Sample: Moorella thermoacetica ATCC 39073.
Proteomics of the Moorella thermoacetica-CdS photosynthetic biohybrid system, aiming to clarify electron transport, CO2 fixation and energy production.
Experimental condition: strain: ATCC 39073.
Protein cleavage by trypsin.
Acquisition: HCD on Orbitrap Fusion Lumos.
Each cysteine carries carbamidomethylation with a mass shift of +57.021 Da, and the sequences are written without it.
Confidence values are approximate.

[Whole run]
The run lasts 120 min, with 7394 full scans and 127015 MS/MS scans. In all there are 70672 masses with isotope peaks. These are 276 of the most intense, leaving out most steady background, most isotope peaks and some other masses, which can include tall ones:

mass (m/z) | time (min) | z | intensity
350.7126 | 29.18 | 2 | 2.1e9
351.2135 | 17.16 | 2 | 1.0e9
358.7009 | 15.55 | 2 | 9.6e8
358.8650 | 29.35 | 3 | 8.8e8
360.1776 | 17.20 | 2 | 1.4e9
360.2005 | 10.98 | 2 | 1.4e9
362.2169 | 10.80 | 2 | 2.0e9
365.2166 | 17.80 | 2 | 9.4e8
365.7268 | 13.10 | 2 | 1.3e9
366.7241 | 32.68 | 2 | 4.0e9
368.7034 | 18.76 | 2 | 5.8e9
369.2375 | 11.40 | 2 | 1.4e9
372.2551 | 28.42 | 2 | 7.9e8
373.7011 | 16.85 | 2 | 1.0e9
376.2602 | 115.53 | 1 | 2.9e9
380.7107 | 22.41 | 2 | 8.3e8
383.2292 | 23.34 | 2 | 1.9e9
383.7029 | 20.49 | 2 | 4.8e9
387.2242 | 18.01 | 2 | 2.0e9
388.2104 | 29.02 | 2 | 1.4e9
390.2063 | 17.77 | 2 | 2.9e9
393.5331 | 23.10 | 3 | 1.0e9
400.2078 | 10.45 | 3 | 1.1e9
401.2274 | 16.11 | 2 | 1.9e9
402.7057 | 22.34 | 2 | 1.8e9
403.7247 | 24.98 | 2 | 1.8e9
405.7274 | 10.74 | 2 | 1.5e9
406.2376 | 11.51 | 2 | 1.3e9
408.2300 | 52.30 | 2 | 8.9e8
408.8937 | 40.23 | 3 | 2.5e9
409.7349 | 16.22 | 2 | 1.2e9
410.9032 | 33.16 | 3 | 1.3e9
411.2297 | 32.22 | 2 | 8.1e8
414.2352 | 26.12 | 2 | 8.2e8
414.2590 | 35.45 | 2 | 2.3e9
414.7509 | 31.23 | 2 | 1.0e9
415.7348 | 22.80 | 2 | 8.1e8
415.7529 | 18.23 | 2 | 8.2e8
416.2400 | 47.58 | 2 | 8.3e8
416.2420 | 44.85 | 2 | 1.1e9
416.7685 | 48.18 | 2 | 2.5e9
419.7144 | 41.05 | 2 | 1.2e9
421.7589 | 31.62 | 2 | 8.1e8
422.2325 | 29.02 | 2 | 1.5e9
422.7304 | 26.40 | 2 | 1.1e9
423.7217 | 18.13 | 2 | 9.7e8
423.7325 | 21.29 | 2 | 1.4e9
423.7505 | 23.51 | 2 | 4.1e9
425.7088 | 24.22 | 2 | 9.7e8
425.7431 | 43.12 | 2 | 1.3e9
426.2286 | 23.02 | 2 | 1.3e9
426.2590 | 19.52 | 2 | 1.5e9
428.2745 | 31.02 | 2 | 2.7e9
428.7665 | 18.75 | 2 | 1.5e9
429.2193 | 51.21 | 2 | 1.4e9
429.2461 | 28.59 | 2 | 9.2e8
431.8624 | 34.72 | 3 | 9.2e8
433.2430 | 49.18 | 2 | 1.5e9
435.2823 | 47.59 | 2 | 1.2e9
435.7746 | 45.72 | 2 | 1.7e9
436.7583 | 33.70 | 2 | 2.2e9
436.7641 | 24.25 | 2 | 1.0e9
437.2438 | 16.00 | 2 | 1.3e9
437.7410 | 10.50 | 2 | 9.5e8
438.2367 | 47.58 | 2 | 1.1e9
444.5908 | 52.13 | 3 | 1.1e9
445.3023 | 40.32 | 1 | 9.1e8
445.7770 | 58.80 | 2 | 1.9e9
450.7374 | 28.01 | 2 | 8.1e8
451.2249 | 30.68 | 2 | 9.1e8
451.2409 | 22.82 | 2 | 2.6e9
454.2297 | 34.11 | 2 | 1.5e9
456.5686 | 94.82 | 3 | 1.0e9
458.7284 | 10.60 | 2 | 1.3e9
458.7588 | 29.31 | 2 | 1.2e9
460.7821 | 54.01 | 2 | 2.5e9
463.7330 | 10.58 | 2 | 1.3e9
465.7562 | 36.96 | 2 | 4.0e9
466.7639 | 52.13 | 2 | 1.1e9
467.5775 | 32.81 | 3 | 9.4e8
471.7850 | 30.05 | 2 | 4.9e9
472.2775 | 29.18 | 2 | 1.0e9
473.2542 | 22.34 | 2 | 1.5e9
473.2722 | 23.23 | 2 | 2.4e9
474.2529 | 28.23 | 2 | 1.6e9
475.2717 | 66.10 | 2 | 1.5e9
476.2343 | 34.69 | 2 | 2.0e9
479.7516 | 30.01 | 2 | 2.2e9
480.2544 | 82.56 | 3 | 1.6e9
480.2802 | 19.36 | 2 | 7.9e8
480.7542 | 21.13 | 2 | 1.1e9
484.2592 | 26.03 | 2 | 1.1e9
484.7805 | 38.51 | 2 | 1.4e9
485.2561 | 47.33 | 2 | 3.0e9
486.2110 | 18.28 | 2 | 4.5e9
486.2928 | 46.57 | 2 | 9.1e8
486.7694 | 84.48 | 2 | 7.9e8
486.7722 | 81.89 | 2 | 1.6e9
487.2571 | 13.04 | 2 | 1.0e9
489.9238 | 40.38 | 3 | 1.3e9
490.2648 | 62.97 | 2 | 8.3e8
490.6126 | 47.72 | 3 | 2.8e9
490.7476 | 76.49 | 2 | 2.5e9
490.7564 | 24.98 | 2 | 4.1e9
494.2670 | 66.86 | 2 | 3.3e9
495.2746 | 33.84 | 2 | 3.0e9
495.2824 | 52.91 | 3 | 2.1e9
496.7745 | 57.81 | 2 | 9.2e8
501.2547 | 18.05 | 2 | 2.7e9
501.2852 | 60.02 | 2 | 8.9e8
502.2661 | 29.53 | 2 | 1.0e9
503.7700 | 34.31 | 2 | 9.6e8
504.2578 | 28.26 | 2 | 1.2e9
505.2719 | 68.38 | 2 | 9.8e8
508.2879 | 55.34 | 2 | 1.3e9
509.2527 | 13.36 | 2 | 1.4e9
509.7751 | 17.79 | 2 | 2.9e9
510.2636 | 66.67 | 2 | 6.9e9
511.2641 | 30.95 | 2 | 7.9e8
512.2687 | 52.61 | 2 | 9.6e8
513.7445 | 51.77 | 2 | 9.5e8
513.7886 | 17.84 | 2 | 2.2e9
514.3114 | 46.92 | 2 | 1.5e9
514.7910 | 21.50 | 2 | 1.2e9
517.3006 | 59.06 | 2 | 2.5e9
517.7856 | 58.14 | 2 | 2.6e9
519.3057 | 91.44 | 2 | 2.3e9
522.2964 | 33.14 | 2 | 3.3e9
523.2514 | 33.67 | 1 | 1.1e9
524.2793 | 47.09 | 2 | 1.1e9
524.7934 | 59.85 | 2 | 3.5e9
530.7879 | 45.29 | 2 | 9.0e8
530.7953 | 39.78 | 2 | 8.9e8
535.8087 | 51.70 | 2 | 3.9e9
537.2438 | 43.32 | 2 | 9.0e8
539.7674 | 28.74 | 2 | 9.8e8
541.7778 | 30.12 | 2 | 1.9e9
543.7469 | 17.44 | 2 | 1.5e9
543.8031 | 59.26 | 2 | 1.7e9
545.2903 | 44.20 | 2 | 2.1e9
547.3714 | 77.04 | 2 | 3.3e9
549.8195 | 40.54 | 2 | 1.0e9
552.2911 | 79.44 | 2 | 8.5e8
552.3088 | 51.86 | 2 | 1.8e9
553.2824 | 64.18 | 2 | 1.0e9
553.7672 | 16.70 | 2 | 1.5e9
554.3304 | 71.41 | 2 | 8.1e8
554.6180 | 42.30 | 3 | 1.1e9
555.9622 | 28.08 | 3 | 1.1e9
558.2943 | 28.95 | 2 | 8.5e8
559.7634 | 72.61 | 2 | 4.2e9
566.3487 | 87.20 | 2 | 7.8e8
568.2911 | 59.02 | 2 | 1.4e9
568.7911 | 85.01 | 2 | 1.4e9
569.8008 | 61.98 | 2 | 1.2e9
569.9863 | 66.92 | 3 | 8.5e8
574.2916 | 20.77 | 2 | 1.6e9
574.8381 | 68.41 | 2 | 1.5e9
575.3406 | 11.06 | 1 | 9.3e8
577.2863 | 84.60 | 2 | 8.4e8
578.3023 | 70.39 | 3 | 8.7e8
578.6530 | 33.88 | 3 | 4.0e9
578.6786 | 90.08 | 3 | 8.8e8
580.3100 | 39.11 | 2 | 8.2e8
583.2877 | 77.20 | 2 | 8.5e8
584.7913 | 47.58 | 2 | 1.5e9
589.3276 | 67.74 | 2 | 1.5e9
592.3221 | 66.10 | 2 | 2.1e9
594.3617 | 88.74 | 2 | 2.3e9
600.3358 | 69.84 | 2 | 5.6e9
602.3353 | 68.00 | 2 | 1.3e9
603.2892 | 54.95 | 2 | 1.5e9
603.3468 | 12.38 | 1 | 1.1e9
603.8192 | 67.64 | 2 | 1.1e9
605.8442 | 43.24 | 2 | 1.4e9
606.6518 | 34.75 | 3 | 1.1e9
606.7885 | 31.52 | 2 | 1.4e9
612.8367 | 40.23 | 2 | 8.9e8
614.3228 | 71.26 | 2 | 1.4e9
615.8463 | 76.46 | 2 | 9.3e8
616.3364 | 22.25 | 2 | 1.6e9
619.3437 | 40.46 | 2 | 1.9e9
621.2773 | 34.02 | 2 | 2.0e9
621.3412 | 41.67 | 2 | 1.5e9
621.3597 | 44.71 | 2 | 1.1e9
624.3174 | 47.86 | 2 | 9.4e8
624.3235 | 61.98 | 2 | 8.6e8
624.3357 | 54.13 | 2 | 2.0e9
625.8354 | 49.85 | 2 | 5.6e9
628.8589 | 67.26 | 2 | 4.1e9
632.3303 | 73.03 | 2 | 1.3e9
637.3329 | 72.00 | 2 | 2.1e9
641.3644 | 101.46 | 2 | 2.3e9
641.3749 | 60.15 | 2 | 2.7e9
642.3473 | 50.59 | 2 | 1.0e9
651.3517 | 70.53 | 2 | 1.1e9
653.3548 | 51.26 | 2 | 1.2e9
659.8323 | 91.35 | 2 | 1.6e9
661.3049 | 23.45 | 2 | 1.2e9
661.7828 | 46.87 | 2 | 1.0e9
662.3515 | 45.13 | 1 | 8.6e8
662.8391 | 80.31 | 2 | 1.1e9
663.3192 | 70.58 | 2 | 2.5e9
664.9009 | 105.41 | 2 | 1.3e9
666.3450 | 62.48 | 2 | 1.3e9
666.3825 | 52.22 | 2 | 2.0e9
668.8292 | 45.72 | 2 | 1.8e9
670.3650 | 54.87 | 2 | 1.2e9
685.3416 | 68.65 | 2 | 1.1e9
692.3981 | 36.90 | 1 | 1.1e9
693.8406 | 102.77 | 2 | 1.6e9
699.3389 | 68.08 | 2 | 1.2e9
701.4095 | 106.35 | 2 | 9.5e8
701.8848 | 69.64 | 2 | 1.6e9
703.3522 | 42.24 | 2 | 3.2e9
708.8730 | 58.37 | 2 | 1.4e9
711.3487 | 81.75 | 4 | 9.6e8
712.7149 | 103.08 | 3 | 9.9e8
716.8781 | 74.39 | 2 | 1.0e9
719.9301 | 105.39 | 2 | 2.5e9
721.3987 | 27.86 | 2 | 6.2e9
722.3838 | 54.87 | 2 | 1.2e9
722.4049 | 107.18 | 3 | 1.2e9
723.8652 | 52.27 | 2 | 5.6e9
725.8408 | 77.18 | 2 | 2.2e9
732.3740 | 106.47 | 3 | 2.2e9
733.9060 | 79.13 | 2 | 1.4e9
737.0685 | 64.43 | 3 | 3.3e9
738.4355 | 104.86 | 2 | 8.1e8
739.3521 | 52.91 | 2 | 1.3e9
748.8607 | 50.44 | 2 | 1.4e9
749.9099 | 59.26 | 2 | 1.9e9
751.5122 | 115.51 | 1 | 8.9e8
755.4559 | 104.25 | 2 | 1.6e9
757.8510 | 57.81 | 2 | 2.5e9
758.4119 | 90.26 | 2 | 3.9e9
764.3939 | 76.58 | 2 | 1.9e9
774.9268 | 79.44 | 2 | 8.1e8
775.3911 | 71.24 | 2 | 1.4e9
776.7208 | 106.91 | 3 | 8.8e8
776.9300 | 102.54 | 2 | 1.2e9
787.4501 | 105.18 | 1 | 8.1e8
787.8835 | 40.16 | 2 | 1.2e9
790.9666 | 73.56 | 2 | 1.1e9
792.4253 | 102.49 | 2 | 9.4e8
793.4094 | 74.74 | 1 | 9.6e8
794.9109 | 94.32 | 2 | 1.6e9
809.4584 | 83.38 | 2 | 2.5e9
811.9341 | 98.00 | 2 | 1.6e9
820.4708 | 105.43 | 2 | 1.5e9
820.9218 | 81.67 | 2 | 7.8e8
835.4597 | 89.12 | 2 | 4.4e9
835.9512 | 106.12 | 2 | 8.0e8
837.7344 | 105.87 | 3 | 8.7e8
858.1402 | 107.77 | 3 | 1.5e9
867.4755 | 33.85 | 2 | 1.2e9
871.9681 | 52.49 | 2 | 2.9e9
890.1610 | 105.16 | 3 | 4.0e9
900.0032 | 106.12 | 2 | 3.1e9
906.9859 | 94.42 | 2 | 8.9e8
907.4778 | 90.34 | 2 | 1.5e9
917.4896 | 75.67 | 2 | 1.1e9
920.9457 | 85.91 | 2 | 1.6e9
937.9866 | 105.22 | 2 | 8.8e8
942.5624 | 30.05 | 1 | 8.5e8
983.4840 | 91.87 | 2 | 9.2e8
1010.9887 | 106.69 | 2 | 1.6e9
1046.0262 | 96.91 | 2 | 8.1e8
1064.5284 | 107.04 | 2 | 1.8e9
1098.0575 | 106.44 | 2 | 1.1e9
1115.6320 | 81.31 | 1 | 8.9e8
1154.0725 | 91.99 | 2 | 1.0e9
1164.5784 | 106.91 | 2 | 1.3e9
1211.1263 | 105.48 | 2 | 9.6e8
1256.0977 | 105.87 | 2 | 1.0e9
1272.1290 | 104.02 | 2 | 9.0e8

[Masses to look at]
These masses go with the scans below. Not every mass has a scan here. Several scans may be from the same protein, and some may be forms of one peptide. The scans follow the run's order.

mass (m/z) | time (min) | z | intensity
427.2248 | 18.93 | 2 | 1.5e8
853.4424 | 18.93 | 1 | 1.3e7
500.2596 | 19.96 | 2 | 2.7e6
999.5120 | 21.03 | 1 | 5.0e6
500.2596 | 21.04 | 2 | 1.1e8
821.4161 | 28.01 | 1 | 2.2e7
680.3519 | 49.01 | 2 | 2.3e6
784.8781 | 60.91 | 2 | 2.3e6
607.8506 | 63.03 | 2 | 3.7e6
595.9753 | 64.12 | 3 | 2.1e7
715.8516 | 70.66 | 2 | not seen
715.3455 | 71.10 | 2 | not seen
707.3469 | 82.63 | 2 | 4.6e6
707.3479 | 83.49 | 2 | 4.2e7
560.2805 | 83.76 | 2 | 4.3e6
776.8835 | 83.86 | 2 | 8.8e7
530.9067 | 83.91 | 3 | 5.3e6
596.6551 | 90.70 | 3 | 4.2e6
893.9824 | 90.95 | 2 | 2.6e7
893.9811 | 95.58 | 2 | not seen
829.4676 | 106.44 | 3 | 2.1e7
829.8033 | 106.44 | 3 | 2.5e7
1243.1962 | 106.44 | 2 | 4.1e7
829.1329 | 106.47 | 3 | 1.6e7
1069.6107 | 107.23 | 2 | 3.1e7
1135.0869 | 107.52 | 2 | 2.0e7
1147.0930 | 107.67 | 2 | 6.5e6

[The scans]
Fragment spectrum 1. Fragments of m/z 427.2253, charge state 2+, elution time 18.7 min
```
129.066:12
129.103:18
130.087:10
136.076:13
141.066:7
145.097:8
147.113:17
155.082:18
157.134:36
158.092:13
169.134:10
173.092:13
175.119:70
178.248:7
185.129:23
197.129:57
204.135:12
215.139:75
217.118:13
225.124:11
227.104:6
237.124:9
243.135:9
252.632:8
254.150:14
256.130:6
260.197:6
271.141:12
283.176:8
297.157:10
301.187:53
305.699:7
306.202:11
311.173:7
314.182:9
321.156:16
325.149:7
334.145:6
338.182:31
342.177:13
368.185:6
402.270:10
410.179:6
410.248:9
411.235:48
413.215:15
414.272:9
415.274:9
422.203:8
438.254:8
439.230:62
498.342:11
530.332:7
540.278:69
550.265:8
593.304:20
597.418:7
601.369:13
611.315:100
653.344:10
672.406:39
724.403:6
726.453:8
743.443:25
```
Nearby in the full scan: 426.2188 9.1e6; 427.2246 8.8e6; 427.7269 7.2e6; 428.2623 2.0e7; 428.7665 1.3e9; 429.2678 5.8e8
Ions assigned:
175.12 y_1 +R
338.18 y_2 +Y
439.23 y_3 +T
540.28 y_4 +T
611.32 y_5 +A
724.40 y_6 +L
243.14 b_2 +EL
158.09 y_1-NH3
321.16 y_2-NH3
422.20 y_3-NH3
593.30 y_5-H2O
297.16 y_5-H2O^2
225.12 b_2-H2O
215.14 a_2
145.10 AT-CO internal
155.08 AT-H2O internal
157.13 LA-CO internal
173.09 AT internal
185.13 LA internal
136.08 immonium Y
Proposed peptide: ELATTYR (almost certain, 99%)
Source protein: 2-keto-3-deoxy-phosphogluconate aldolase (Moth_0420, Q2RLD8)

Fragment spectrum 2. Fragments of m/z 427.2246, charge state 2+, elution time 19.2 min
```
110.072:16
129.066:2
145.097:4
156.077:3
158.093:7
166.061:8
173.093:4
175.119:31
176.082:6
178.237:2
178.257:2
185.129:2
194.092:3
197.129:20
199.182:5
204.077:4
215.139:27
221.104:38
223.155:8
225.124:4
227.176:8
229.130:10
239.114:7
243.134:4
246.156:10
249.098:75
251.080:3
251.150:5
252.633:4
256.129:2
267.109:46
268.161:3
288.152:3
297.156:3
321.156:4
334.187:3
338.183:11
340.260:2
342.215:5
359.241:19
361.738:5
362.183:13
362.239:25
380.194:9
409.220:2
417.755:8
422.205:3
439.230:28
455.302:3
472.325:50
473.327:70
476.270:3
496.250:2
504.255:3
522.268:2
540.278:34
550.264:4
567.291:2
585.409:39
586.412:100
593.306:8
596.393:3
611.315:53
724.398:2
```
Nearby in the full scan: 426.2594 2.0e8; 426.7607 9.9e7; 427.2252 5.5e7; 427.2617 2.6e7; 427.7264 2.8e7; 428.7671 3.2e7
The same precursor as scan 1 and at about the same time. Shared peaks include scan 1's b_2, y_1, y_2, y_3, y_4, y_5 and y_6.
Ions assigned:
175.12 y_1 +R
338.18 y_2 +Y
439.23 y_3 +T
540.28 y_4 +T
611.32 y_5 +A
724.40 y_6 +L
243.13 b_2 +EL
158.09 y_1-NH3
321.16 y_2-NH3
422.21 y_3-NH3
522.27 y_4-H2O
593.31 y_5-H2O
297.16 y_5-H2O^2
225.12 b_2-H2O
215.14 a_2
Proposed peptide: ELATTYR (almost certain, 99%)
Source protein: 2-keto-3-deoxy-phosphogluconate aldolase (Moth_0420, Q2RLD8)
Likely interfering peptide: EHILLAR/2 at m/z 426.26, with y_2 246.16, b_2 267.11, y_3 359.24, b_3 380.19, y_4 472.33, y_5 585.41

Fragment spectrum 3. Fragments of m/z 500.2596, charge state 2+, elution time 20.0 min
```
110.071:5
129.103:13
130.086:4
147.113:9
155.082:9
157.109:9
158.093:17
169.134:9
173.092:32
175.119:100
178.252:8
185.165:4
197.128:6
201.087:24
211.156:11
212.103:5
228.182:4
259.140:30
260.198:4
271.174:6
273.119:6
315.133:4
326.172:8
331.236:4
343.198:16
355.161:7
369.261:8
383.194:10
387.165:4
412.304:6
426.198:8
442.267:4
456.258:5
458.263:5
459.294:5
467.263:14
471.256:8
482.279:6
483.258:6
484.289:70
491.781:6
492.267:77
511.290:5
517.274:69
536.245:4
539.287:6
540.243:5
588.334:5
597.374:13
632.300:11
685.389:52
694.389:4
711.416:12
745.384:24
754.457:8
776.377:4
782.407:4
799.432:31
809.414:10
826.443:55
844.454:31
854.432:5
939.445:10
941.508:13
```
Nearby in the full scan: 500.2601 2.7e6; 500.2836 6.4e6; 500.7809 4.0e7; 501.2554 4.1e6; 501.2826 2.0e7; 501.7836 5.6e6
Ions assigned:
147.11 y_1 +K
260.20 y_2 +L
331.24 y_3 +A
459.29 y_4 +Q
588.33 y_5 +E
685.39 y_6 +P
343.20 y_6^2
799.43 y_7 +N
201.09 b_2 +AE
315.13 b_3 +N
129.10 y_1-H2O
130.09 y_1-NH3
442.27 y_4-NH3
782.41 y_7-NH3
173.09 a_2
355.16 PEQ internal
426.20 PEQA internal
539.29 PEQAL internal
Proposed peptide: AENPEQALK (almost certain, 99%)
Source protein: 2-keto-3-deoxy-phosphogluconate aldolase (Moth_0420, Q2RLD8)
Likely interfering peptide: RVIDLNDR/2 at m/z 500.78, with y_1 175.12, b_3 369.26, b_4 484.29, y_4 517.27, b_5 597.37, y_5 632.30, b_6 711.42, y_6 745.38, b_7 826.44, y_7 844.45

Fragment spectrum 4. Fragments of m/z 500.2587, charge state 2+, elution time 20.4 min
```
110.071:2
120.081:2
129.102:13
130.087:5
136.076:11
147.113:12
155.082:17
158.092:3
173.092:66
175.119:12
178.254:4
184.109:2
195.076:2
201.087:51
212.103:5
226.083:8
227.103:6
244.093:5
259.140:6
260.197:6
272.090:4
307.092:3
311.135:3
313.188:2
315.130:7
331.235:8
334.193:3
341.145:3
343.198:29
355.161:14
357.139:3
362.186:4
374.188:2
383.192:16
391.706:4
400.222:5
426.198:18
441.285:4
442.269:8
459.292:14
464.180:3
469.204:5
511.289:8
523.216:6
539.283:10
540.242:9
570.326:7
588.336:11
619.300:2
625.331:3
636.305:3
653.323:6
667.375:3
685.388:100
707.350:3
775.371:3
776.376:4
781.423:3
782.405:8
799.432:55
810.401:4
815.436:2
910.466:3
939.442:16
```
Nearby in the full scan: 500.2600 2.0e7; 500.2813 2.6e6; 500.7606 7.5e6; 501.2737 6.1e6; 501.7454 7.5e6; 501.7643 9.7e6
Same precursor as scan 3 and at about the same time. Recurring here: scan 3's y_1, y_2, y_3, y_4, y_5, y_6, y_6^2 and y_7.
Ions assigned:
147.11 y_1 +K
260.20 y_2 +L
331.24 y_3 +A
459.29 y_4 +Q
588.34 y_5 +E
685.39 y_6 +P
343.20 y_6^2
799.43 y_7 +N
400.22 y_7^2
201.09 b_2 +AE
315.13 b_3 +N
129.10 y_1-H2O
130.09 y_1-NH3
441.29 y_4-H2O
442.27 y_4-NH3
570.33 y_5-H2O
667.38 y_6-H2O
334.19 y_6-H2O^2
781.42 y_7-H2O
782.41 y_7-NH3
391.71 y_7-NH3^2
910.47 y_8-H2O
523.22 b_5-H2O
173.09 a_2
184.11 NP-CO internal
212.10 NP internal
226.08 EN-H2O internal
227.10 PE internal
244.09 EN internal
313.19 QAL internal
341.15 ENP internal
355.16 PEQ internal
426.20 PEQA internal
469.20 NPEQ internal
539.28 PEQAL internal
Proposed peptide: AENPEQALK (almost certain, 99%)
Source protein: 2-keto-3-deoxy-phosphogluconate aldolase (Moth_0420, Q2RLD8)

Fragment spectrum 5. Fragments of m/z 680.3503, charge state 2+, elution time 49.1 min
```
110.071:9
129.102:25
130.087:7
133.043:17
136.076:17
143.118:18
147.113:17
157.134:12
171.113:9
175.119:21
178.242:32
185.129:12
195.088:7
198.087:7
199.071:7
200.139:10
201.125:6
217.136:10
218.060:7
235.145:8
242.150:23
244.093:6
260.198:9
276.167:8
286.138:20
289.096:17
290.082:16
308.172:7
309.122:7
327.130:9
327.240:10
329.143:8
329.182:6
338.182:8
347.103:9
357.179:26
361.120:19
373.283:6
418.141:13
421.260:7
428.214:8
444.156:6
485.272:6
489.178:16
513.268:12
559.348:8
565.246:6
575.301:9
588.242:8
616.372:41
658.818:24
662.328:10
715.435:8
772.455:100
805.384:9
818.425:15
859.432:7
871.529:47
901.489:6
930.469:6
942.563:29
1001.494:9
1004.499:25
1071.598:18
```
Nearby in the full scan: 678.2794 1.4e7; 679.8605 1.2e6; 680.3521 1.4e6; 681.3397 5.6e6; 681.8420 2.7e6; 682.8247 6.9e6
Ions assigned:
147.11 y_1 +K
260.20 y_2 +I
373.28 y_3 +L
559.35 y_5 +GE
616.37 y_6 +G
715.44 y_7 +V
772.46 y_8 +G
871.53 y_9 +V
942.56 y_10 +A
1071.60 y_11 +E
289.10 b_3 +AGC
418.14 b_4 +E
489.18 b_5 +A
588.24 b_6 +V
129.10 y_1-H2O
130.09 y_1-NH3
244.09 GGE internal
347.10 GCE internal
357.18 EAVG internal
361.12 CEA internal
133.04 immonium C(cam)
Proposed peptide: AGCEAVGVGGELIK (almost certain, 99%)
Source protein: 2-keto-3-deoxy-phosphogluconate aldolase (Moth_0420, Q2RLD8)

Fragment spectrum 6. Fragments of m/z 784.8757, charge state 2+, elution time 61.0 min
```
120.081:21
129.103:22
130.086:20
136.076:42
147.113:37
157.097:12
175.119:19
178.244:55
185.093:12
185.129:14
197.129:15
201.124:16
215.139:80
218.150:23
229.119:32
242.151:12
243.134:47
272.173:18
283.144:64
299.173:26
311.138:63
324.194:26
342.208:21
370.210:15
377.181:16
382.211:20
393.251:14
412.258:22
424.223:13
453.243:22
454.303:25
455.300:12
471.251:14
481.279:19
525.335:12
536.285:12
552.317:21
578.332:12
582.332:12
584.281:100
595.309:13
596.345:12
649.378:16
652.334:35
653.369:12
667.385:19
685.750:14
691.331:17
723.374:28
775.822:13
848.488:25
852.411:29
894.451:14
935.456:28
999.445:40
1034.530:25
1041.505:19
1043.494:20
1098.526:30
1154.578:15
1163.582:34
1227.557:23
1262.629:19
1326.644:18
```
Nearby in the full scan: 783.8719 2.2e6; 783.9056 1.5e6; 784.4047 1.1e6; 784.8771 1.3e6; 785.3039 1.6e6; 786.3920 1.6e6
Ions assigned:
147.11 y_1 +K
393.25 y_3 +FV
595.31 y_5 +SD
652.33 y_6 +G
723.37 y_7 +A
852.41 y_8 +E
999.45 y_9 +M[Oxidation]
1098.53 y_10 +V
1227.56 y_11 +E
1326.64 y_12 +V
243.13 b_2 +EI
342.21 b_3 +V
471.25 b_4 +E
129.10 y_1-H2O
130.09 y_1-NH3
1262.63 y_12-CH4SO
324.19 b_3-H2O
453.24 b_4-H2O
215.14 a_2
120.08 immonium F
Proposed peptide: EIVEVM[Oxidation]EAGSDFVK (highly likely, 90%)
Source protein: 2-keto-3-deoxy-phosphogluconate aldolase (Moth_0420, Q2RLD8)

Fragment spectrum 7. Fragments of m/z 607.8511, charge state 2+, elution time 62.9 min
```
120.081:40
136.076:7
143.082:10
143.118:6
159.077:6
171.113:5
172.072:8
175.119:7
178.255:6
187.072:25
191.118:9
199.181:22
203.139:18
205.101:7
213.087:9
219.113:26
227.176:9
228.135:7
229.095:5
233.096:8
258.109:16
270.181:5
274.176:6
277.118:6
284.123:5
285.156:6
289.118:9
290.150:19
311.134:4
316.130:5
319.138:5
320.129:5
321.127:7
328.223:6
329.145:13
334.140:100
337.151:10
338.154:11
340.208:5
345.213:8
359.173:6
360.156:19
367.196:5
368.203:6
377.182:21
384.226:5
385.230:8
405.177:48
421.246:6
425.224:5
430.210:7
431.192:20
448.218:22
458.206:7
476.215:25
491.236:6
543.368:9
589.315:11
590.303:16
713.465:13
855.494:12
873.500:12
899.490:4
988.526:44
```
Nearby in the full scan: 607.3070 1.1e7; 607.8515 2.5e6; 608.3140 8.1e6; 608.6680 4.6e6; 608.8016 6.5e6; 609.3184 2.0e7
Ions assigned:
175.12 y_1 +R
543.37 y_5
713.47 y_7 +GI
873.50 y_8 +C
988.53 y_9 +D
227.18 b_2 +II
199.18 a_2
Proposed peptide: IIDCGIVAVVR (highly likely, 90%)
Source protein: 2-keto-3-deoxy-phosphogluconate aldolase (Moth_0420, Q2RLD8)

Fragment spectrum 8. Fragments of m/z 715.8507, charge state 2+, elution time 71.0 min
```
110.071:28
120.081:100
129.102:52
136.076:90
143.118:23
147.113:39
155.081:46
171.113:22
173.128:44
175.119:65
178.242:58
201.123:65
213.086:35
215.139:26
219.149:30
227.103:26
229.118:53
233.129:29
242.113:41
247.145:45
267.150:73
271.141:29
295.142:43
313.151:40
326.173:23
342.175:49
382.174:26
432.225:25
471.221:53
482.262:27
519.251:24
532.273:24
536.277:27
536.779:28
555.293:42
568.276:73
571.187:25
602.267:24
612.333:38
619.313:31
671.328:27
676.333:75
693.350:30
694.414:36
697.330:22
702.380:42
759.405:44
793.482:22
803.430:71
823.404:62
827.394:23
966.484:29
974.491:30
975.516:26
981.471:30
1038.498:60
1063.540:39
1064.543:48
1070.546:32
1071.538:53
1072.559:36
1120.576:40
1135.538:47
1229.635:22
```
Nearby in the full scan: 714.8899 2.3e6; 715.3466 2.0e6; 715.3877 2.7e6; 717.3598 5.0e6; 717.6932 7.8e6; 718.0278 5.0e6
Ions assigned:
147.11 y_1 +K
619.31 y_5
676.33 y_6 +G
823.40 y_7 +F
981.47 y_9 +SA
1038.50 y_10 +G
1135.54 y_11 +P
568.28 y_11^2
295.14 b_2 +FF
129.10 y_1-H2O
612.33 y_6-CH4SO
759.41 y_7-CH4SO
974.49 y_10-CH4SO
536.28 y_11-CH4SO^2
267.15 a_2
242.11 PGS internal
313.15 PGSA internal
120.08 immonium F
536.78 y_11-CH4SO^2+i
Proposed peptide: FFPGSAFGPEM[Oxidation]VK isolated at M+1 (almost certain, 99%)
Source protein: 2-keto-3-deoxy-phosphogluconate aldolase (Moth_0420, Q2RLD8)

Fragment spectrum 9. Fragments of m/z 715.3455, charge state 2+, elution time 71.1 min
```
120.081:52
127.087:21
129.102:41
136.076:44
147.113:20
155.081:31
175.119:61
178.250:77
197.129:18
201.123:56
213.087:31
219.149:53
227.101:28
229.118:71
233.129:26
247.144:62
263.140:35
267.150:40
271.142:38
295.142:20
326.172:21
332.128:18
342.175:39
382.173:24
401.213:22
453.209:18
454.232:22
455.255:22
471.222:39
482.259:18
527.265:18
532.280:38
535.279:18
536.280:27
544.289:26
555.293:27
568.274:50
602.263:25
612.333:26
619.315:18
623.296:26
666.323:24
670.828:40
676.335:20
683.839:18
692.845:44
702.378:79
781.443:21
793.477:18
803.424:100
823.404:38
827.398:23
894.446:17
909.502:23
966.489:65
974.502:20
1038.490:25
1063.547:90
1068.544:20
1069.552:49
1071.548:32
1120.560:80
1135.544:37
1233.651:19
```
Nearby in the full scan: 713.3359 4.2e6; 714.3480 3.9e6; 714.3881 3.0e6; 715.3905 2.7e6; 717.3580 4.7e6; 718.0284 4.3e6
Ions assigned:
147.11 y_1 +K
619.32 y_5
676.34 y_6 +G
823.40 y_7 +F
894.45 y_8 +A
1038.49 y_10 +GS
1135.54 y_11 +P
568.27 y_11^2
295.14 b_2 +FF
129.10 y_1-H2O
612.33 y_6-CH4SO
974.50 y_10-CH4SO
1071.55 y_11-CH4SO
536.28 y_11-CH4SO^2
267.15 a_2
120.08 immonium F
Proposed peptide: FFPGSAFGPEM[Oxidation]VK (highly likely, 90%)
Source protein: 2-keto-3-deoxy-phosphogluconate aldolase (Moth_0420, Q2RLD8)
Likely interfering peptide: VEVKPEVQLGPYTGLEVER/3 at m/z 714.72, with y_1 175.12, b_2 229.12, y_6 702.38, b_7 781.44, y_7 803.42, b_8 909.50, y_8 966.49, y_9 1063.55, y_10 1120.56, y_11 1233.65

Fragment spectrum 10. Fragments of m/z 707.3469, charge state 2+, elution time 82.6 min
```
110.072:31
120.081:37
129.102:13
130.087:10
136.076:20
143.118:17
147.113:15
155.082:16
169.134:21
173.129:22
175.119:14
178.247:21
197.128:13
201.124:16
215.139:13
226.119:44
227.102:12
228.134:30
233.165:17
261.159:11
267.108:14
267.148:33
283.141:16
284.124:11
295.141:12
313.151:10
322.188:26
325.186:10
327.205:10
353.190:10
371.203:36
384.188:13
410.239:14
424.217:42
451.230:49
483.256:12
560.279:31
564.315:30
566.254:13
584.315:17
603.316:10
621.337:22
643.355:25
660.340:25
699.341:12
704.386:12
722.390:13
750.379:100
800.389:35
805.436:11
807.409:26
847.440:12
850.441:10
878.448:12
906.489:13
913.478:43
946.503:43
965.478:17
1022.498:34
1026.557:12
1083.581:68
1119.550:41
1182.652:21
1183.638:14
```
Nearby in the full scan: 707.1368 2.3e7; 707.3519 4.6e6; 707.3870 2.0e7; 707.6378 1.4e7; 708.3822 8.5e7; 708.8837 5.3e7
Compared with scan 9, this peptide measures about 16.00 Da lighter. Shared peaks include scan 9's b_2 and y_1. Shifted by that mass: that scan's y_5 to 603.32, y_6 to 660.34, y_7 to 807.41, y_8 to 878.45, y_10 to 1022.50.
Ions assigned:
147.11 y_1 +K
603.32 y_5
660.34 y_6 +G
807.41 y_7 +F
878.45 y_8 +A
965.48 y_9 +S
1022.50 y_10 +G
1119.55 y_11 +P
560.28 y_11^2
295.14 b_2 +FF
129.10 y_1-H2O
130.09 y_1-NH3
267.15 a_2
284.12 GPE internal
313.15 PGSA internal
120.08 immonium F
Proposed peptide: FFPGSAFGPEMVK (almost certain, 99%)
Source protein: 2-keto-3-deoxy-phosphogluconate aldolase (Moth_0420, Q2RLD8)

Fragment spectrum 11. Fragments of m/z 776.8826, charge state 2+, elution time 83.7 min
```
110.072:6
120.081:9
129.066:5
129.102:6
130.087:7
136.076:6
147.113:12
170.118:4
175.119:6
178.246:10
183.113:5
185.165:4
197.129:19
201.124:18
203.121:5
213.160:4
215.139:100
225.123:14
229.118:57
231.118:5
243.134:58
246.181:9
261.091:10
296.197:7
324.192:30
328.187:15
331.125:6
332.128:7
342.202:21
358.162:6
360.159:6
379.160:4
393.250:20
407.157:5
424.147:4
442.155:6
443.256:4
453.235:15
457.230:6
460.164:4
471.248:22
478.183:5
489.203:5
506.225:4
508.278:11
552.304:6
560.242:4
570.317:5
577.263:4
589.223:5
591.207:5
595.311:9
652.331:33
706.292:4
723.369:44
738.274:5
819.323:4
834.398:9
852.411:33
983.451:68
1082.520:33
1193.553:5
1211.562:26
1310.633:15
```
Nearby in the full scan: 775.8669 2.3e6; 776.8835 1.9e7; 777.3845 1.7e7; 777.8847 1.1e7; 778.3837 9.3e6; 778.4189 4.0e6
Against scan 6, the neutral mass is about 15.99 Da lighter. Recurring here: scan 6's b_3, b_4, y_1, y_3, y_5, y_6, y_7 and y_8. Moved by the same mass: that scan's y_9 to 983.45, y_10 to 1082.52, y_11 to 1211.56, y_12 to 1310.63.
Ions assigned:
147.11 y_1 +K
246.18 y_2 +V
393.25 y_3 +F
508.28 y_4 +D
595.31 y_5 +S
652.33 y_6 +G
723.37 y_7 +A
852.41 y_8 +E
983.45 y_9 +M
1082.52 y_10 +V
1211.56 y_11 +E
1310.63 y_12 +V
243.13 b_2 +EI
342.20 b_3 +V
471.25 b_4 +E
570.32 b_5 +V
129.10 y_1-H2O
130.09 y_1-NH3
834.40 y_8-H2O
1193.55 y_11-H2O
225.12 b_2-H2O
324.19 b_3-H2O
453.24 b_4-H2O
552.30 b_5-H2O
215.14 a_2
129.07 AG internal
185.17 IV-CO internal
201.12 VE-CO internal
203.12 VM-CO internal
213.16 IV internal
229.12 VE internal
231.12 VM internal
261.09 ME internal
328.19 VEV internal
331.13 AGSD internal
332.13 MEA internal
360.16 EVM internal
407.16 GSDF internal
489.20 EVME internal
120.08 immonium F
Proposed peptide: EIVEVMEAGSDFVK (almost certain, 99%)
Source protein: 2-keto-3-deoxy-phosphogluconate aldolase (Moth_0420, Q2RLD8)

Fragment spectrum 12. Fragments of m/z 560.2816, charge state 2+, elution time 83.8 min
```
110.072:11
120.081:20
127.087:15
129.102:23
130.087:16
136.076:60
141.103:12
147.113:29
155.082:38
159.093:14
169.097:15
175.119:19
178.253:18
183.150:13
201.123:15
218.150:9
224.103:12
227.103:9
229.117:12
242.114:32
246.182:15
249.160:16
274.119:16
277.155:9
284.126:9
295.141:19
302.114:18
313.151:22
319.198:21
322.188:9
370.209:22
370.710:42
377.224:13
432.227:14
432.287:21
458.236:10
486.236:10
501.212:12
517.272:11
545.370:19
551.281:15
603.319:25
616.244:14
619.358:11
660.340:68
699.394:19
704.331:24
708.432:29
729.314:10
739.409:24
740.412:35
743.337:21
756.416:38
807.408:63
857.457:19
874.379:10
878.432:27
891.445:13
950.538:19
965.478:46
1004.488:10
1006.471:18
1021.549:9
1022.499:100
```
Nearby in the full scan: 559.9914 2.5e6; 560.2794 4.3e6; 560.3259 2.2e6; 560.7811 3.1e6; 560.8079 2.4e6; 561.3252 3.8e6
Compared with scan 10, the neutral mass is about 294.13 Da lighter. Recurring here: that scan's y_1, y_5, y_6, y_7, y_9 and y_10.
Ions assigned:
147.11 y_1 +K
246.18 y_2 +V
377.22 y_3 +M
603.32 y_5 +PE
660.34 y_6 +G
807.41 y_7 +F
965.48 y_9 +SA
1022.50 y_10 +G
155.08 b_2 +PG
242.11 b_3 +S
313.15 b_4 +A
743.34 b_8
874.38 b_9 +M
129.10 y_1-H2O
130.09 y_1-NH3
1004.49 y_10-H2O
224.10 b_3-H2O
295.14 b_4-H2O
127.09 a_2
227.10 PE internal
284.13 GPE internal
120.08 immonium F
Proposed peptide: PGSAFGPEMVK (almost certain, 99%)
Source protein: 2-keto-3-deoxy-phosphogluconate aldolase (Moth_0420, Q2RLD8)

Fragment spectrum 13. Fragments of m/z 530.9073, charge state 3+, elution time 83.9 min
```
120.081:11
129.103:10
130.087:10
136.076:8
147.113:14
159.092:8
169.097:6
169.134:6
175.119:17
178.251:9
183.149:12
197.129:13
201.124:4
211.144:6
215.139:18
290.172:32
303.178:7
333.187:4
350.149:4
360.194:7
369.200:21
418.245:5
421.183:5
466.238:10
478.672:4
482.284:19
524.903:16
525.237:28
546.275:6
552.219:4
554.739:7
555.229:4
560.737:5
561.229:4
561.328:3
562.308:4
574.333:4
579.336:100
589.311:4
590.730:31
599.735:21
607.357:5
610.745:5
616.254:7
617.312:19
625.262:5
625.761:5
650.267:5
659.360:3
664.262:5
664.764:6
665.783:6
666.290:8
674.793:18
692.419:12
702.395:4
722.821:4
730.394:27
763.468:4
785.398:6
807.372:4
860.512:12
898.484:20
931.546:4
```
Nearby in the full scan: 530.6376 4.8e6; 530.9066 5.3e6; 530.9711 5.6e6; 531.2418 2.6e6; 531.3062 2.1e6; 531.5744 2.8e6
Ions assigned:
147.11 y_1 +K
197.13 y_3^2 +FV
560.74 y_10^2
625.26 y_11^2 +E
674.79 y_12^2 +V
129.10 y_1-H2O
130.09 y_1-NH3
552.22 y_10-NH3^2
616.25 y_11-H2O^2
665.78 y_12-H2O^2
722.82 y_13-NH3^2
215.14 a_2
524.90 prec-H2O^3
120.08 immonium F
525.24 prec-H2O^3+i
625.76 y_11^2+i
666.29 y_12-H2O^2+i
Proposed peptide: EIVEVMEAGSDFVK, carrying a calcium ion in place of two protons (+37.947 Da) at an undetermined site (less likely, 30%)
Source protein: 2-keto-3-deoxy-phosphogluconate aldolase (Moth_0420, Q2RLD8), if the peptide is right

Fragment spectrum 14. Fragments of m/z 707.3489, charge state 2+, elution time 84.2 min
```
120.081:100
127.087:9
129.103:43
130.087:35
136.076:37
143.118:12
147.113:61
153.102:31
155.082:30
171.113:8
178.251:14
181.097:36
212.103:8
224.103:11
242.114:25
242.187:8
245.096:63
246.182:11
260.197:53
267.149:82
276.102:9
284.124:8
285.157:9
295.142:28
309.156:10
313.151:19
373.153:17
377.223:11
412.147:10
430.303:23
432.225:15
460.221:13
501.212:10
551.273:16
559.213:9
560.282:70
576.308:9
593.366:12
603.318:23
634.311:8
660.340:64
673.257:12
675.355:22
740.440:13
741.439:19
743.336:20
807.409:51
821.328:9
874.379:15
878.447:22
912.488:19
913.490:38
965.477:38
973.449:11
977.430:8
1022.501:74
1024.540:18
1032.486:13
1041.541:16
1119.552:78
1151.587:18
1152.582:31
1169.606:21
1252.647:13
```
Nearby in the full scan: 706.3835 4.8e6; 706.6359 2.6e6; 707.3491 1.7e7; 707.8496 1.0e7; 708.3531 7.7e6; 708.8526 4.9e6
The same precursor as scan 10, but 2 min later. Recurring here: scan 10's y_5, y_6, y_7, y_8, y_9, y_10, y_11 and y_11^2.
Ions assigned:
147.11 y_1 +K
246.18 y_2 +V
377.22 y_3 +M
603.32 y_5 +PE
660.34 y_6 +G
807.41 y_7 +F
878.45 y_8 +A
965.48 y_9 +S
1022.50 y_10 +G
1119.55 y_11 +P
560.28 y_11^2
295.14 b_2 +FF
129.10 y_1-H2O
130.09 y_1-NH3
551.27 y_11-H2O^2
267.15 a_2
127.09 PG-CO internal
155.08 PG internal
224.10 PGS-H2O internal
242.11 PGS internal
284.12 GPE internal
313.15 PGSA internal
460.22 PGSAF internal
120.08 immonium F
Proposed peptide: FFPGSAFGPEMVK (almost certain, 99%)
Source protein: 2-keto-3-deoxy-phosphogluconate aldolase (Moth_0420, Q2RLD8)

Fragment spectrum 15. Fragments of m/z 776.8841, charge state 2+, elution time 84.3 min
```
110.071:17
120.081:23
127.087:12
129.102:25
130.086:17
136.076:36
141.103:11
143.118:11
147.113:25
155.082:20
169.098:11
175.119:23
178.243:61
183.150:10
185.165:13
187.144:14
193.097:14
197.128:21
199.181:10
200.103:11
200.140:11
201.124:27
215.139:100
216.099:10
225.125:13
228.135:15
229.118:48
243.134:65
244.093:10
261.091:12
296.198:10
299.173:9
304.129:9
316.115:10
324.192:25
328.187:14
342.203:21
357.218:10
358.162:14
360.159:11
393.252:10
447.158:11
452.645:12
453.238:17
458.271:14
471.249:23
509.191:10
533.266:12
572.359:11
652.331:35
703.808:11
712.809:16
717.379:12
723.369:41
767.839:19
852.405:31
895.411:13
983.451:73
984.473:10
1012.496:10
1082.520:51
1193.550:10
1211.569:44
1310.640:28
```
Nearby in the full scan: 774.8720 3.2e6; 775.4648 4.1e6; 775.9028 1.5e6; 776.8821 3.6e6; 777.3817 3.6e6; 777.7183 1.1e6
Same precursor as scan 11. Recurring here: that scan's y_3, y_6, y_7, y_8, y_9, y_10, y_11 and y_12.
Ions assigned:
147.11 y_1 +K
393.25 y_3 +FV
652.33 y_6 +GSD
723.37 y_7 +A
852.41 y_8 +E
983.45 y_9 +M
1082.52 y_10 +V
1211.57 y_11 +E
1310.64 y_12 +V
243.13 b_2 +EI
342.20 b_3 +V
471.25 b_4 +E
129.10 y_1-H2O
130.09 y_1-NH3
1193.55 y_11-H2O
225.13 b_2-H2O
324.19 b_3-H2O
453.24 b_4-H2O
215.14 a_2
201.12 VE-CO internal
216.10 AGS internal
229.12 VE internal
261.09 ME internal
328.19 VEV internal
360.16 EVM internal
120.08 immonium F
Proposed peptide: EIVEVMEAGSDFVK (almost certain, 99%)
Source protein: 2-keto-3-deoxy-phosphogluconate aldolase (Moth_0420, Q2RLD8)

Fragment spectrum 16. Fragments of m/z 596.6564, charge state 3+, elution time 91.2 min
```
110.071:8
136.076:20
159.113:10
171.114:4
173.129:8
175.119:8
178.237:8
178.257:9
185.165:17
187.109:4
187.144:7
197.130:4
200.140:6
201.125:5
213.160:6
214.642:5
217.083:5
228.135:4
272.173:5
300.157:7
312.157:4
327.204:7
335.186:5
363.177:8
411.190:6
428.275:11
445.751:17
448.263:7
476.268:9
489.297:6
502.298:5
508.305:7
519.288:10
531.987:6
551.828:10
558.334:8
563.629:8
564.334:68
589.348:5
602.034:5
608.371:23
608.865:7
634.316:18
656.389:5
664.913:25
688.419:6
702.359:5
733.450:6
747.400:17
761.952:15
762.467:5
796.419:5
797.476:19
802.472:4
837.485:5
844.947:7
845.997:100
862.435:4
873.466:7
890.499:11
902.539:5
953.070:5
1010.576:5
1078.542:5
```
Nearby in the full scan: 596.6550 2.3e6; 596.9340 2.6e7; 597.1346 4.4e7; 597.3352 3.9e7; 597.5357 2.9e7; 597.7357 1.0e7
Ions assigned:
175.12 y_1 +R
519.29 y_5
634.32 y_6 +D
747.40 y_7 +L
411.19 b_4-H2O
Proposed peptide: EGEILIGAGTVLDATTAR isolated at M+1 (about even, 60%)
Source protein: 2-keto-3-deoxy-phosphogluconate aldolase (Moth_0420, Q2RLD8), if the peptide is right

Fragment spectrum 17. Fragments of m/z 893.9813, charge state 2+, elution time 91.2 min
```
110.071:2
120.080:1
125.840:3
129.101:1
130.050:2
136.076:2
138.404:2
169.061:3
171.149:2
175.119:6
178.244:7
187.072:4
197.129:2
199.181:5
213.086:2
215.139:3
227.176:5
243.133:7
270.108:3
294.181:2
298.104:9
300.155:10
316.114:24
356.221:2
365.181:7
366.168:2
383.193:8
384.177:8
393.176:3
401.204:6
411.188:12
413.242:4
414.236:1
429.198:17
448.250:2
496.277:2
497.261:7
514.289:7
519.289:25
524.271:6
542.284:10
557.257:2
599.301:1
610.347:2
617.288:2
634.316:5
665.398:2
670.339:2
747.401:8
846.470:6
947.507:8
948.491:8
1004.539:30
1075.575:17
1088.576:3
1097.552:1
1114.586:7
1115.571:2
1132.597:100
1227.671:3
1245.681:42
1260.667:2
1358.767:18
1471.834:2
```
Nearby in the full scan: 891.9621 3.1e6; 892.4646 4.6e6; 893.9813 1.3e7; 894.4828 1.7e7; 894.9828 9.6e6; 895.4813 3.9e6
Ions assigned:
175.12 y_1 +R
448.25 y_4 +TTA
519.29 y_5 +A
634.32 y_6 +D
747.40 y_7 +L
846.47 y_8 +V
1004.54 y_10 +GT
1075.58 y_11 +A
1132.60 y_12 +G
1245.68 y_13 +I
1358.77 y_14 +L
187.07 b_2 +EG
316.11 b_3 +E
429.20 b_4 +I
542.28 b_5 +L
617.29 y_6-NH3
1114.59 y_12-H2O
1115.57 y_12-NH3
1227.67 y_13-H2O
169.06 b_2-H2O
298.10 b_3-H2O
411.19 b_4-H2O
524.27 b_5-H2O
401.20 a_4
514.29 a_5
199.18 IL-CO internal
215.14 EI-CO internal
227.18 IL internal
243.13 EI internal
300.16 GEI internal
356.22 EIL internal
413.24 GEIL internal
Proposed peptide: EGEILIGAGTVLDATTAR (almost certain, 99%)
Source protein: 2-keto-3-deoxy-phosphogluconate aldolase (Moth_0420, Q2RLD8)

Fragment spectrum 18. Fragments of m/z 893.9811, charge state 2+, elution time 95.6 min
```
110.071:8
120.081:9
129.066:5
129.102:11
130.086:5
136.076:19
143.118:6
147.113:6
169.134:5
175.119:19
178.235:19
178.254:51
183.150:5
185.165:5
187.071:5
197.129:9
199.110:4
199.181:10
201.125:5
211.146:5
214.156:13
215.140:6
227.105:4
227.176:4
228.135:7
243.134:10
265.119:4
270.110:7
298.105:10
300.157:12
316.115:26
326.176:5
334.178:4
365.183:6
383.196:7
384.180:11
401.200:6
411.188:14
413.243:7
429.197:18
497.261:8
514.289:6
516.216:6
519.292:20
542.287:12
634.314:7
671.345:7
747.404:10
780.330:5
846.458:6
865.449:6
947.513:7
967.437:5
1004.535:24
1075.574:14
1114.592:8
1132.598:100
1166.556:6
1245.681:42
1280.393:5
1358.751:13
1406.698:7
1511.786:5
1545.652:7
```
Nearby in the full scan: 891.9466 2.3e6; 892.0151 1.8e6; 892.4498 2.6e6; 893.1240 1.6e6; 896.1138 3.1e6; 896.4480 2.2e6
The same precursor as scan 17, but 4 min later. Shared peaks include that scan's y_6, y_7, y_8, y_10, y_11, y_12, y_13 and y_14.
Ions assigned:
175.12 y_1 +R
519.29 y_5
634.31 y_6 +D
747.40 y_7 +L
846.46 y_8 +V
947.51 y_9 +T
1004.54 y_10 +G
1075.57 y_11 +A
1132.60 y_12 +G
1245.68 y_13 +I
1358.75 y_14 +L
187.07 b_2 +EG
316.12 b_3 +E
429.20 b_4 +I
542.29 b_5 +L
1114.59 y_12-H2O
298.11 b_3-H2O
411.19 b_4-H2O
401.20 a_4
514.29 a_5
129.07 GA internal
199.18 IL-CO internal
201.13 TV internal
215.14 EI-CO internal
227.18 IL internal
243.13 EI internal
300.16 GEI internal
Proposed peptide: EGEILIGAGTVLDATTAR (almost certain, 99%)
Source protein: 2-keto-3-deoxy-phosphogluconate aldolase (Moth_0420, Q2RLD8)

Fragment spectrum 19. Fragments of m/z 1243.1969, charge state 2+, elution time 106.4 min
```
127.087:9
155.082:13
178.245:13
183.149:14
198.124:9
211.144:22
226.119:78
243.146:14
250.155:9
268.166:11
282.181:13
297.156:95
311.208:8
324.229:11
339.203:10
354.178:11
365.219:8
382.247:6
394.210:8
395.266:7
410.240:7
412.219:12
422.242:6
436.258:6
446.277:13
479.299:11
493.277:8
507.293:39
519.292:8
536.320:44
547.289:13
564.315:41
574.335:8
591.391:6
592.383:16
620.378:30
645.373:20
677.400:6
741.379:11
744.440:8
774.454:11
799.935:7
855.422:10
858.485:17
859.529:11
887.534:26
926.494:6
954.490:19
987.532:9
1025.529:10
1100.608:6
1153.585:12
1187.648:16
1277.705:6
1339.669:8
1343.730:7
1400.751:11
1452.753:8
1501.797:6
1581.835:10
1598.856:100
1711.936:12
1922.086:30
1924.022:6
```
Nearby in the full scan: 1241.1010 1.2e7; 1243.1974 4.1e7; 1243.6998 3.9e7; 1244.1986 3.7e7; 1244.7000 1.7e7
Ions assigned:
446.28 y_3 +WIK
574.34 y_4 +Q
645.37 y_5 +A
744.44 y_6 +V
858.49 y_7 +N
987.53 y_8 +E
1100.61 y_9 +L
1187.65 y_10 +S
1343.73 y_12 +GV
1400.75 y_13 +G
1501.80 y_14 +T
1598.86 y_15 +P
799.94 y_15^2
1711.94 y_16 +I
1922.09 y_18 +PI
155.08 b_2 +GP
268.17 b_3 +L
365.22 b_4 +P
493.28 b_5 +Q
564.32 b_6 +A
774.45 b_8 +PI
887.53 b_9 +I
1581.84 y_15-NH3
250.16 b_3-H2O
547.29 b_6-NH3
127.09 a_2
536.32 a_6
183.15 PL-CO internal
198.12 PQ-CO internal
211.14 PL internal
226.12 PQ internal
282.18 API internal
297.16 PQA internal
324.23 PII internal
339.20 LPQ internal
394.21 PQAP internal
395.27 APII internal
410.24 LPQA internal
412.22 PTGGV internal
436.26 PLPQ internal
507.29 PLPQA internal
620.38 PQAPII internal
Proposed peptide: GPLPQAPIIPTGGVSLENVAQWIK (almost certain, 99%)
Source protein: 2-keto-3-deoxy-phosphogluconate aldolase (Moth_0420, Q2RLD8)

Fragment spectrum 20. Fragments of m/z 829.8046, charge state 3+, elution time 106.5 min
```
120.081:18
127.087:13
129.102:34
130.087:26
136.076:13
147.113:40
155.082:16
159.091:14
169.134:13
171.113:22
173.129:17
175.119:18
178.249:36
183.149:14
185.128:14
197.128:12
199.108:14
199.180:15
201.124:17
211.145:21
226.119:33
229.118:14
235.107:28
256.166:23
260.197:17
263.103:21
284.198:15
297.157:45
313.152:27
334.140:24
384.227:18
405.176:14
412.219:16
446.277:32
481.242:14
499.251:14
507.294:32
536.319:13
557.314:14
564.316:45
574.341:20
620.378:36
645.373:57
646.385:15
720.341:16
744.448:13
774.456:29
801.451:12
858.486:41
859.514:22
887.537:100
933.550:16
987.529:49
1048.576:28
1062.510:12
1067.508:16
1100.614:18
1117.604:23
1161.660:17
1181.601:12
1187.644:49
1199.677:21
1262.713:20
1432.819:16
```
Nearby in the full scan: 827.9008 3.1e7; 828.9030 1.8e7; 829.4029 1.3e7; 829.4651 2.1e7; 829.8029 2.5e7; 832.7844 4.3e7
Ions assigned:
147.11 y_1 +K
260.20 y_2 +I
446.28 y_3 +W
574.34 y_4 +Q
645.37 y_5 +A
744.45 y_6 +V
858.49 y_7 +N
987.53 y_8 +E
1100.61 y_9 +L
1187.64 y_10 +S
155.08 b_2 +GP
564.32 b_6
774.46 b_8 +PI
887.54 b_9 +I
1199.68 b_13
129.10 y_1-H2O
130.09 y_1-NH3
557.31 y_4-NH3
127.09 a_2
536.32 a_6
171.11 VA internal
173.13 SL-CO internal
183.15 PL-CO internal
199.11 PT internal
201.12 SL internal
211.15 PL internal
226.12 PQ internal
297.16 PQA internal
313.15 PTGG internal
412.22 PTGGV internal
499.25 PTGGVS internal
507.29 PLPQA internal
620.38 PQAPII internal
159.09 immonium W
Proposed peptide: GPLPQAPIIPTGGVSLENVAQWIK isolated at M+2 (almost certain, 99%)
Source protein: 2-keto-3-deoxy-phosphogluconate aldolase (Moth_0420, Q2RLD8)

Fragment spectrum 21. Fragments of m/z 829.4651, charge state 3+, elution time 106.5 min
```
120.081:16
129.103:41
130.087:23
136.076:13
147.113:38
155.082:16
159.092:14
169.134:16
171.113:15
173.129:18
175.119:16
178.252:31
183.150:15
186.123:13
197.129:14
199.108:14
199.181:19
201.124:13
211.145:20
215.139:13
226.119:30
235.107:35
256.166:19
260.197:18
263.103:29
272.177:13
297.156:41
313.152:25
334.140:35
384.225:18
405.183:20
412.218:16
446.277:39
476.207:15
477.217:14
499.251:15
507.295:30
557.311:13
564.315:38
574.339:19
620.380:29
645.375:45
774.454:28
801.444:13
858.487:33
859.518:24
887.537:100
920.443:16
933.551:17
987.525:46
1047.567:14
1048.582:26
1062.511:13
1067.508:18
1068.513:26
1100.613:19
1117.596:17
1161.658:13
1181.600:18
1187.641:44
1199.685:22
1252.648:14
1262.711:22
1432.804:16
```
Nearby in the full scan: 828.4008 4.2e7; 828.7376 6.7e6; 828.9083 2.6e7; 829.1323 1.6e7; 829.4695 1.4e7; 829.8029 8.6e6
Ions assigned:
147.11 y_1 +K
260.20 y_2 +I
446.28 y_3 +W
574.34 y_4 +Q
645.38 y_5 +A
858.49 y_7 +NV
987.53 y_8 +E
1100.61 y_9 +L
1187.64 y_10 +S
155.08 b_2 +GP
564.32 b_6
774.45 b_8 +PI
887.54 b_9 +I
1199.69 b_13
129.10 y_1-H2O
130.09 y_1-NH3
557.31 y_4-NH3
297.16 PQA internal
313.15 PTGG internal
412.22 PTGGV internal
499.25 PTGGVS internal
507.30 PLPQA internal
620.38 PQAPII internal
159.09 immonium W
Proposed peptide: GPLPQAPIIPTGGVSLENVAQWIK isolated at M+1 (almost certain, 99%)
Source protein: 2-keto-3-deoxy-phosphogluconate aldolase (Moth_0420, Q2RLD8)

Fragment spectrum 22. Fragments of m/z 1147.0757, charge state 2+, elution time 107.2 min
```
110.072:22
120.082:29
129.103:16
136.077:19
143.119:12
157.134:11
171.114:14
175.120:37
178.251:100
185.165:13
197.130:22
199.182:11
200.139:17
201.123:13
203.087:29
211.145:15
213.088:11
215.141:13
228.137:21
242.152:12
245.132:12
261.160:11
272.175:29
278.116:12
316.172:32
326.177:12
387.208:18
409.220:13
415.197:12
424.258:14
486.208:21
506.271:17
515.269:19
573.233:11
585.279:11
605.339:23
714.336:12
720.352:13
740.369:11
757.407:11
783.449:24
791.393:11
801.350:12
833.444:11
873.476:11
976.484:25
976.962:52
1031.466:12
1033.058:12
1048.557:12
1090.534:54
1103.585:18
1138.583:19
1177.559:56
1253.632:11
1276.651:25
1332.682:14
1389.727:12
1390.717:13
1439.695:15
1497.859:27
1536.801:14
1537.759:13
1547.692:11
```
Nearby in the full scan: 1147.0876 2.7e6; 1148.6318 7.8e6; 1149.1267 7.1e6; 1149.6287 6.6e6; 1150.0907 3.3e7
Ions assigned:
506.27 y_4
605.34 y_5 +V
720.35 y_6 +D
833.44 y_7 +L
1090.53 y_9 +PC
1177.56 y_10 +S
1276.65 y_11 +V
1389.73 y_12 +L
1536.80 y_13 +F
203.09 b_2 +MA
316.17 b_3 +I
757.41 b_8
129.10 y_1-H2O
1138.58 prec-NH3^2
242.15 LAG internal
486.21 PCLD internal
585.28 PCLDV internal
120.08 immonium F
Proposed peptide: MAILAGAEFLVSPCLDVEMVK (highly likely, 90%)
Source protein: 2-keto-3-deoxy-phosphogluconate aldolase (Moth_0420, Q2RLD8)

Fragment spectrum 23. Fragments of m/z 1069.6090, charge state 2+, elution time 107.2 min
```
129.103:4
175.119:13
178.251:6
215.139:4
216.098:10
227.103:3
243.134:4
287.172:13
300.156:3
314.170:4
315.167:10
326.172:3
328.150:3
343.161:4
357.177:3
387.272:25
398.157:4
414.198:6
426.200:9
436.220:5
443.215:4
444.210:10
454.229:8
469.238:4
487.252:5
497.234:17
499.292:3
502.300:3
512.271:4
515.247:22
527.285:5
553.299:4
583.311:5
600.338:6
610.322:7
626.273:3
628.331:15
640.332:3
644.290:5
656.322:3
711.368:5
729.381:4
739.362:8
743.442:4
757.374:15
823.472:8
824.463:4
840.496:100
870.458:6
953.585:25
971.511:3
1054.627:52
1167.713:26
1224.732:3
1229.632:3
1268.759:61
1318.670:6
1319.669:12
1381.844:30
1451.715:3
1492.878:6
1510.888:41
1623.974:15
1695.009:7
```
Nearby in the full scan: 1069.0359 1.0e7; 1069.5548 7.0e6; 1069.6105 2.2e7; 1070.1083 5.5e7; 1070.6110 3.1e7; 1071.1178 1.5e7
Ions assigned:
175.12 y_1 +R
387.27 y_3 +VI
502.30 y_4 +D
743.44 y_7 +GAL
840.50 y_8 +P
953.59 y_9 +I
1054.63 y_10 +T
1167.71 y_11 +L
1268.76 y_12 +T
1381.84 y_13 +I
1510.89 y_14 +E
1623.97 y_15 +I
1695.01 y_16 +A
216.10 b_3 +TGG
315.17 b_4 +V
444.21 b_5 +E
515.25 b_6 +A
628.33 b_7 +I
757.37 b_8 +E
870.46 b_9 +I
971.51 b_10 +T
823.47 y_8-NH3
1492.88 y_14-H2O
426.20 b_5-H2O
497.23 b_6-H2O
610.32 b_7-H2O
739.36 b_8-H2O
287.17 a_4
487.25 a_6
600.34 a_7
729.38 a_8
215.14 IT internal
243.13 IE internal
300.16 VEA internal
314.17 EAI internal
343.16 GGVE internal
357.18 GVEA internal
443.22 EAIE internal
454.23 PGALD internal
553.30 PGALDV internal
Proposed peptide: TGGVEAIEITLTIPGALDVIR (almost certain, 99%)
Source protein: 2-keto-3-deoxy-phosphogluconate aldolase (Moth_0420, Q2RLD8)

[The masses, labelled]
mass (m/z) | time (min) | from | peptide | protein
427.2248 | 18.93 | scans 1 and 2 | ELATTYR | 2-keto-3-deoxy-phosphogluconate aldolase (Q2RLD8)
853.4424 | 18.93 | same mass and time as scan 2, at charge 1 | ELATTYR | 2-keto-3-deoxy-phosphogluconate aldolase (Q2RLD8)
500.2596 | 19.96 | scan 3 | AENPEQALK | 2-keto-3-deoxy-phosphogluconate aldolase (Q2RLD8)
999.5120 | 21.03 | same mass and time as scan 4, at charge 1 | AENPEQALK | 2-keto-3-deoxy-phosphogluconate aldolase (Q2RLD8)
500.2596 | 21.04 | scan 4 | AENPEQALK | 2-keto-3-deoxy-phosphogluconate aldolase (Q2RLD8)
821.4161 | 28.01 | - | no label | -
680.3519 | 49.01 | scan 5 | AGCEAVGVGGELIK | 2-keto-3-deoxy-phosphogluconate aldolase (Q2RLD8)
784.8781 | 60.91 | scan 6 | EIVEVM[Oxidation]EAGSDFVK | 2-keto-3-deoxy-phosphogluconate aldolase (Q2RLD8)
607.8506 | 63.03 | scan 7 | IIDCGIVAVVR | 2-keto-3-deoxy-phosphogluconate aldolase (Q2RLD8)
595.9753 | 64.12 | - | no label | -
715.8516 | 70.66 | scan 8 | FFPGSAFGPEM[Oxidation]VK isolated at M+1 | 2-keto-3-deoxy-phosphogluconate aldolase (Q2RLD8)
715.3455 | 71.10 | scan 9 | FFPGSAFGPEM[Oxidation]VK | 2-keto-3-deoxy-phosphogluconate aldolase (Q2RLD8)
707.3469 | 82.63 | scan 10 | FFPGSAFGPEMVK | 2-keto-3-deoxy-phosphogluconate aldolase (Q2RLD8)
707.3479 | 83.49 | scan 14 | FFPGSAFGPEMVK | 2-keto-3-deoxy-phosphogluconate aldolase (Q2RLD8)
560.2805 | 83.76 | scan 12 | PGSAFGPEMVK | 2-keto-3-deoxy-phosphogluconate aldolase (Q2RLD8)
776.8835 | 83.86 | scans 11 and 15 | EIVEVMEAGSDFVK | 2-keto-3-deoxy-phosphogluconate aldolase (Q2RLD8)
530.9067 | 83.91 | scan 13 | EIVEVMEAGSDFVK + a calcium ion in place of two protons (+37.947 Da) (site open) (only a guess) | 2-keto-3-deoxy-phosphogluconate aldolase (Q2RLD8), if the peptide is right
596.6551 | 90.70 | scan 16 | EGEILIGAGTVLDATTAR isolated at M+1 (uncertain) | 2-keto-3-deoxy-phosphogluconate aldolase (Q2RLD8), if the peptide is right
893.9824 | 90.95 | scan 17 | EGEILIGAGTVLDATTAR | 2-keto-3-deoxy-phosphogluconate aldolase (Q2RLD8)
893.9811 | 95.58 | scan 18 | EGEILIGAGTVLDATTAR | 2-keto-3-deoxy-phosphogluconate aldolase (Q2RLD8)
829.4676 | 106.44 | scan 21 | GPLPQAPIIPTGGVSLENVAQWIK isolated at M+1 | 2-keto-3-deoxy-phosphogluconate aldolase (Q2RLD8)
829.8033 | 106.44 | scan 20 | GPLPQAPIIPTGGVSLENVAQWIK isolated at M+2 | 2-keto-3-deoxy-phosphogluconate aldolase (Q2RLD8)
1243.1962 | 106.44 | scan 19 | GPLPQAPIIPTGGVSLENVAQWIK | 2-keto-3-deoxy-phosphogluconate aldolase (Q2RLD8)
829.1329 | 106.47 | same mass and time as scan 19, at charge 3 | GPLPQAPIIPTGGVSLENVAQWIK | 2-keto-3-deoxy-phosphogluconate aldolase (Q2RLD8)
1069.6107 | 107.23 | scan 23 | TGGVEAIEITLTIPGALDVIR | 2-keto-3-deoxy-phosphogluconate aldolase (Q2RLD8)
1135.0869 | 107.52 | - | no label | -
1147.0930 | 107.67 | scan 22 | MAILAGAEFLVSPCLDVEMVK | 2-keto-3-deoxy-phosphogluconate aldolase (Q2RLD8)

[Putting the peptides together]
- Scans 1, 2, 3, 4, 5, 6, 7, 8, 9, 10, 11, 12, 14, 15, 17, 18, 19, 20, 21, 22 and 23: 11 peptides of 2-keto-3-deoxy-phosphogluconate aldolase (Moth_0420, Q2RLD8). These scans cover residues 10-29, 36-102, 120-146 and 150-187 of its 214 residues. Scans 13 and 16 may belong here too.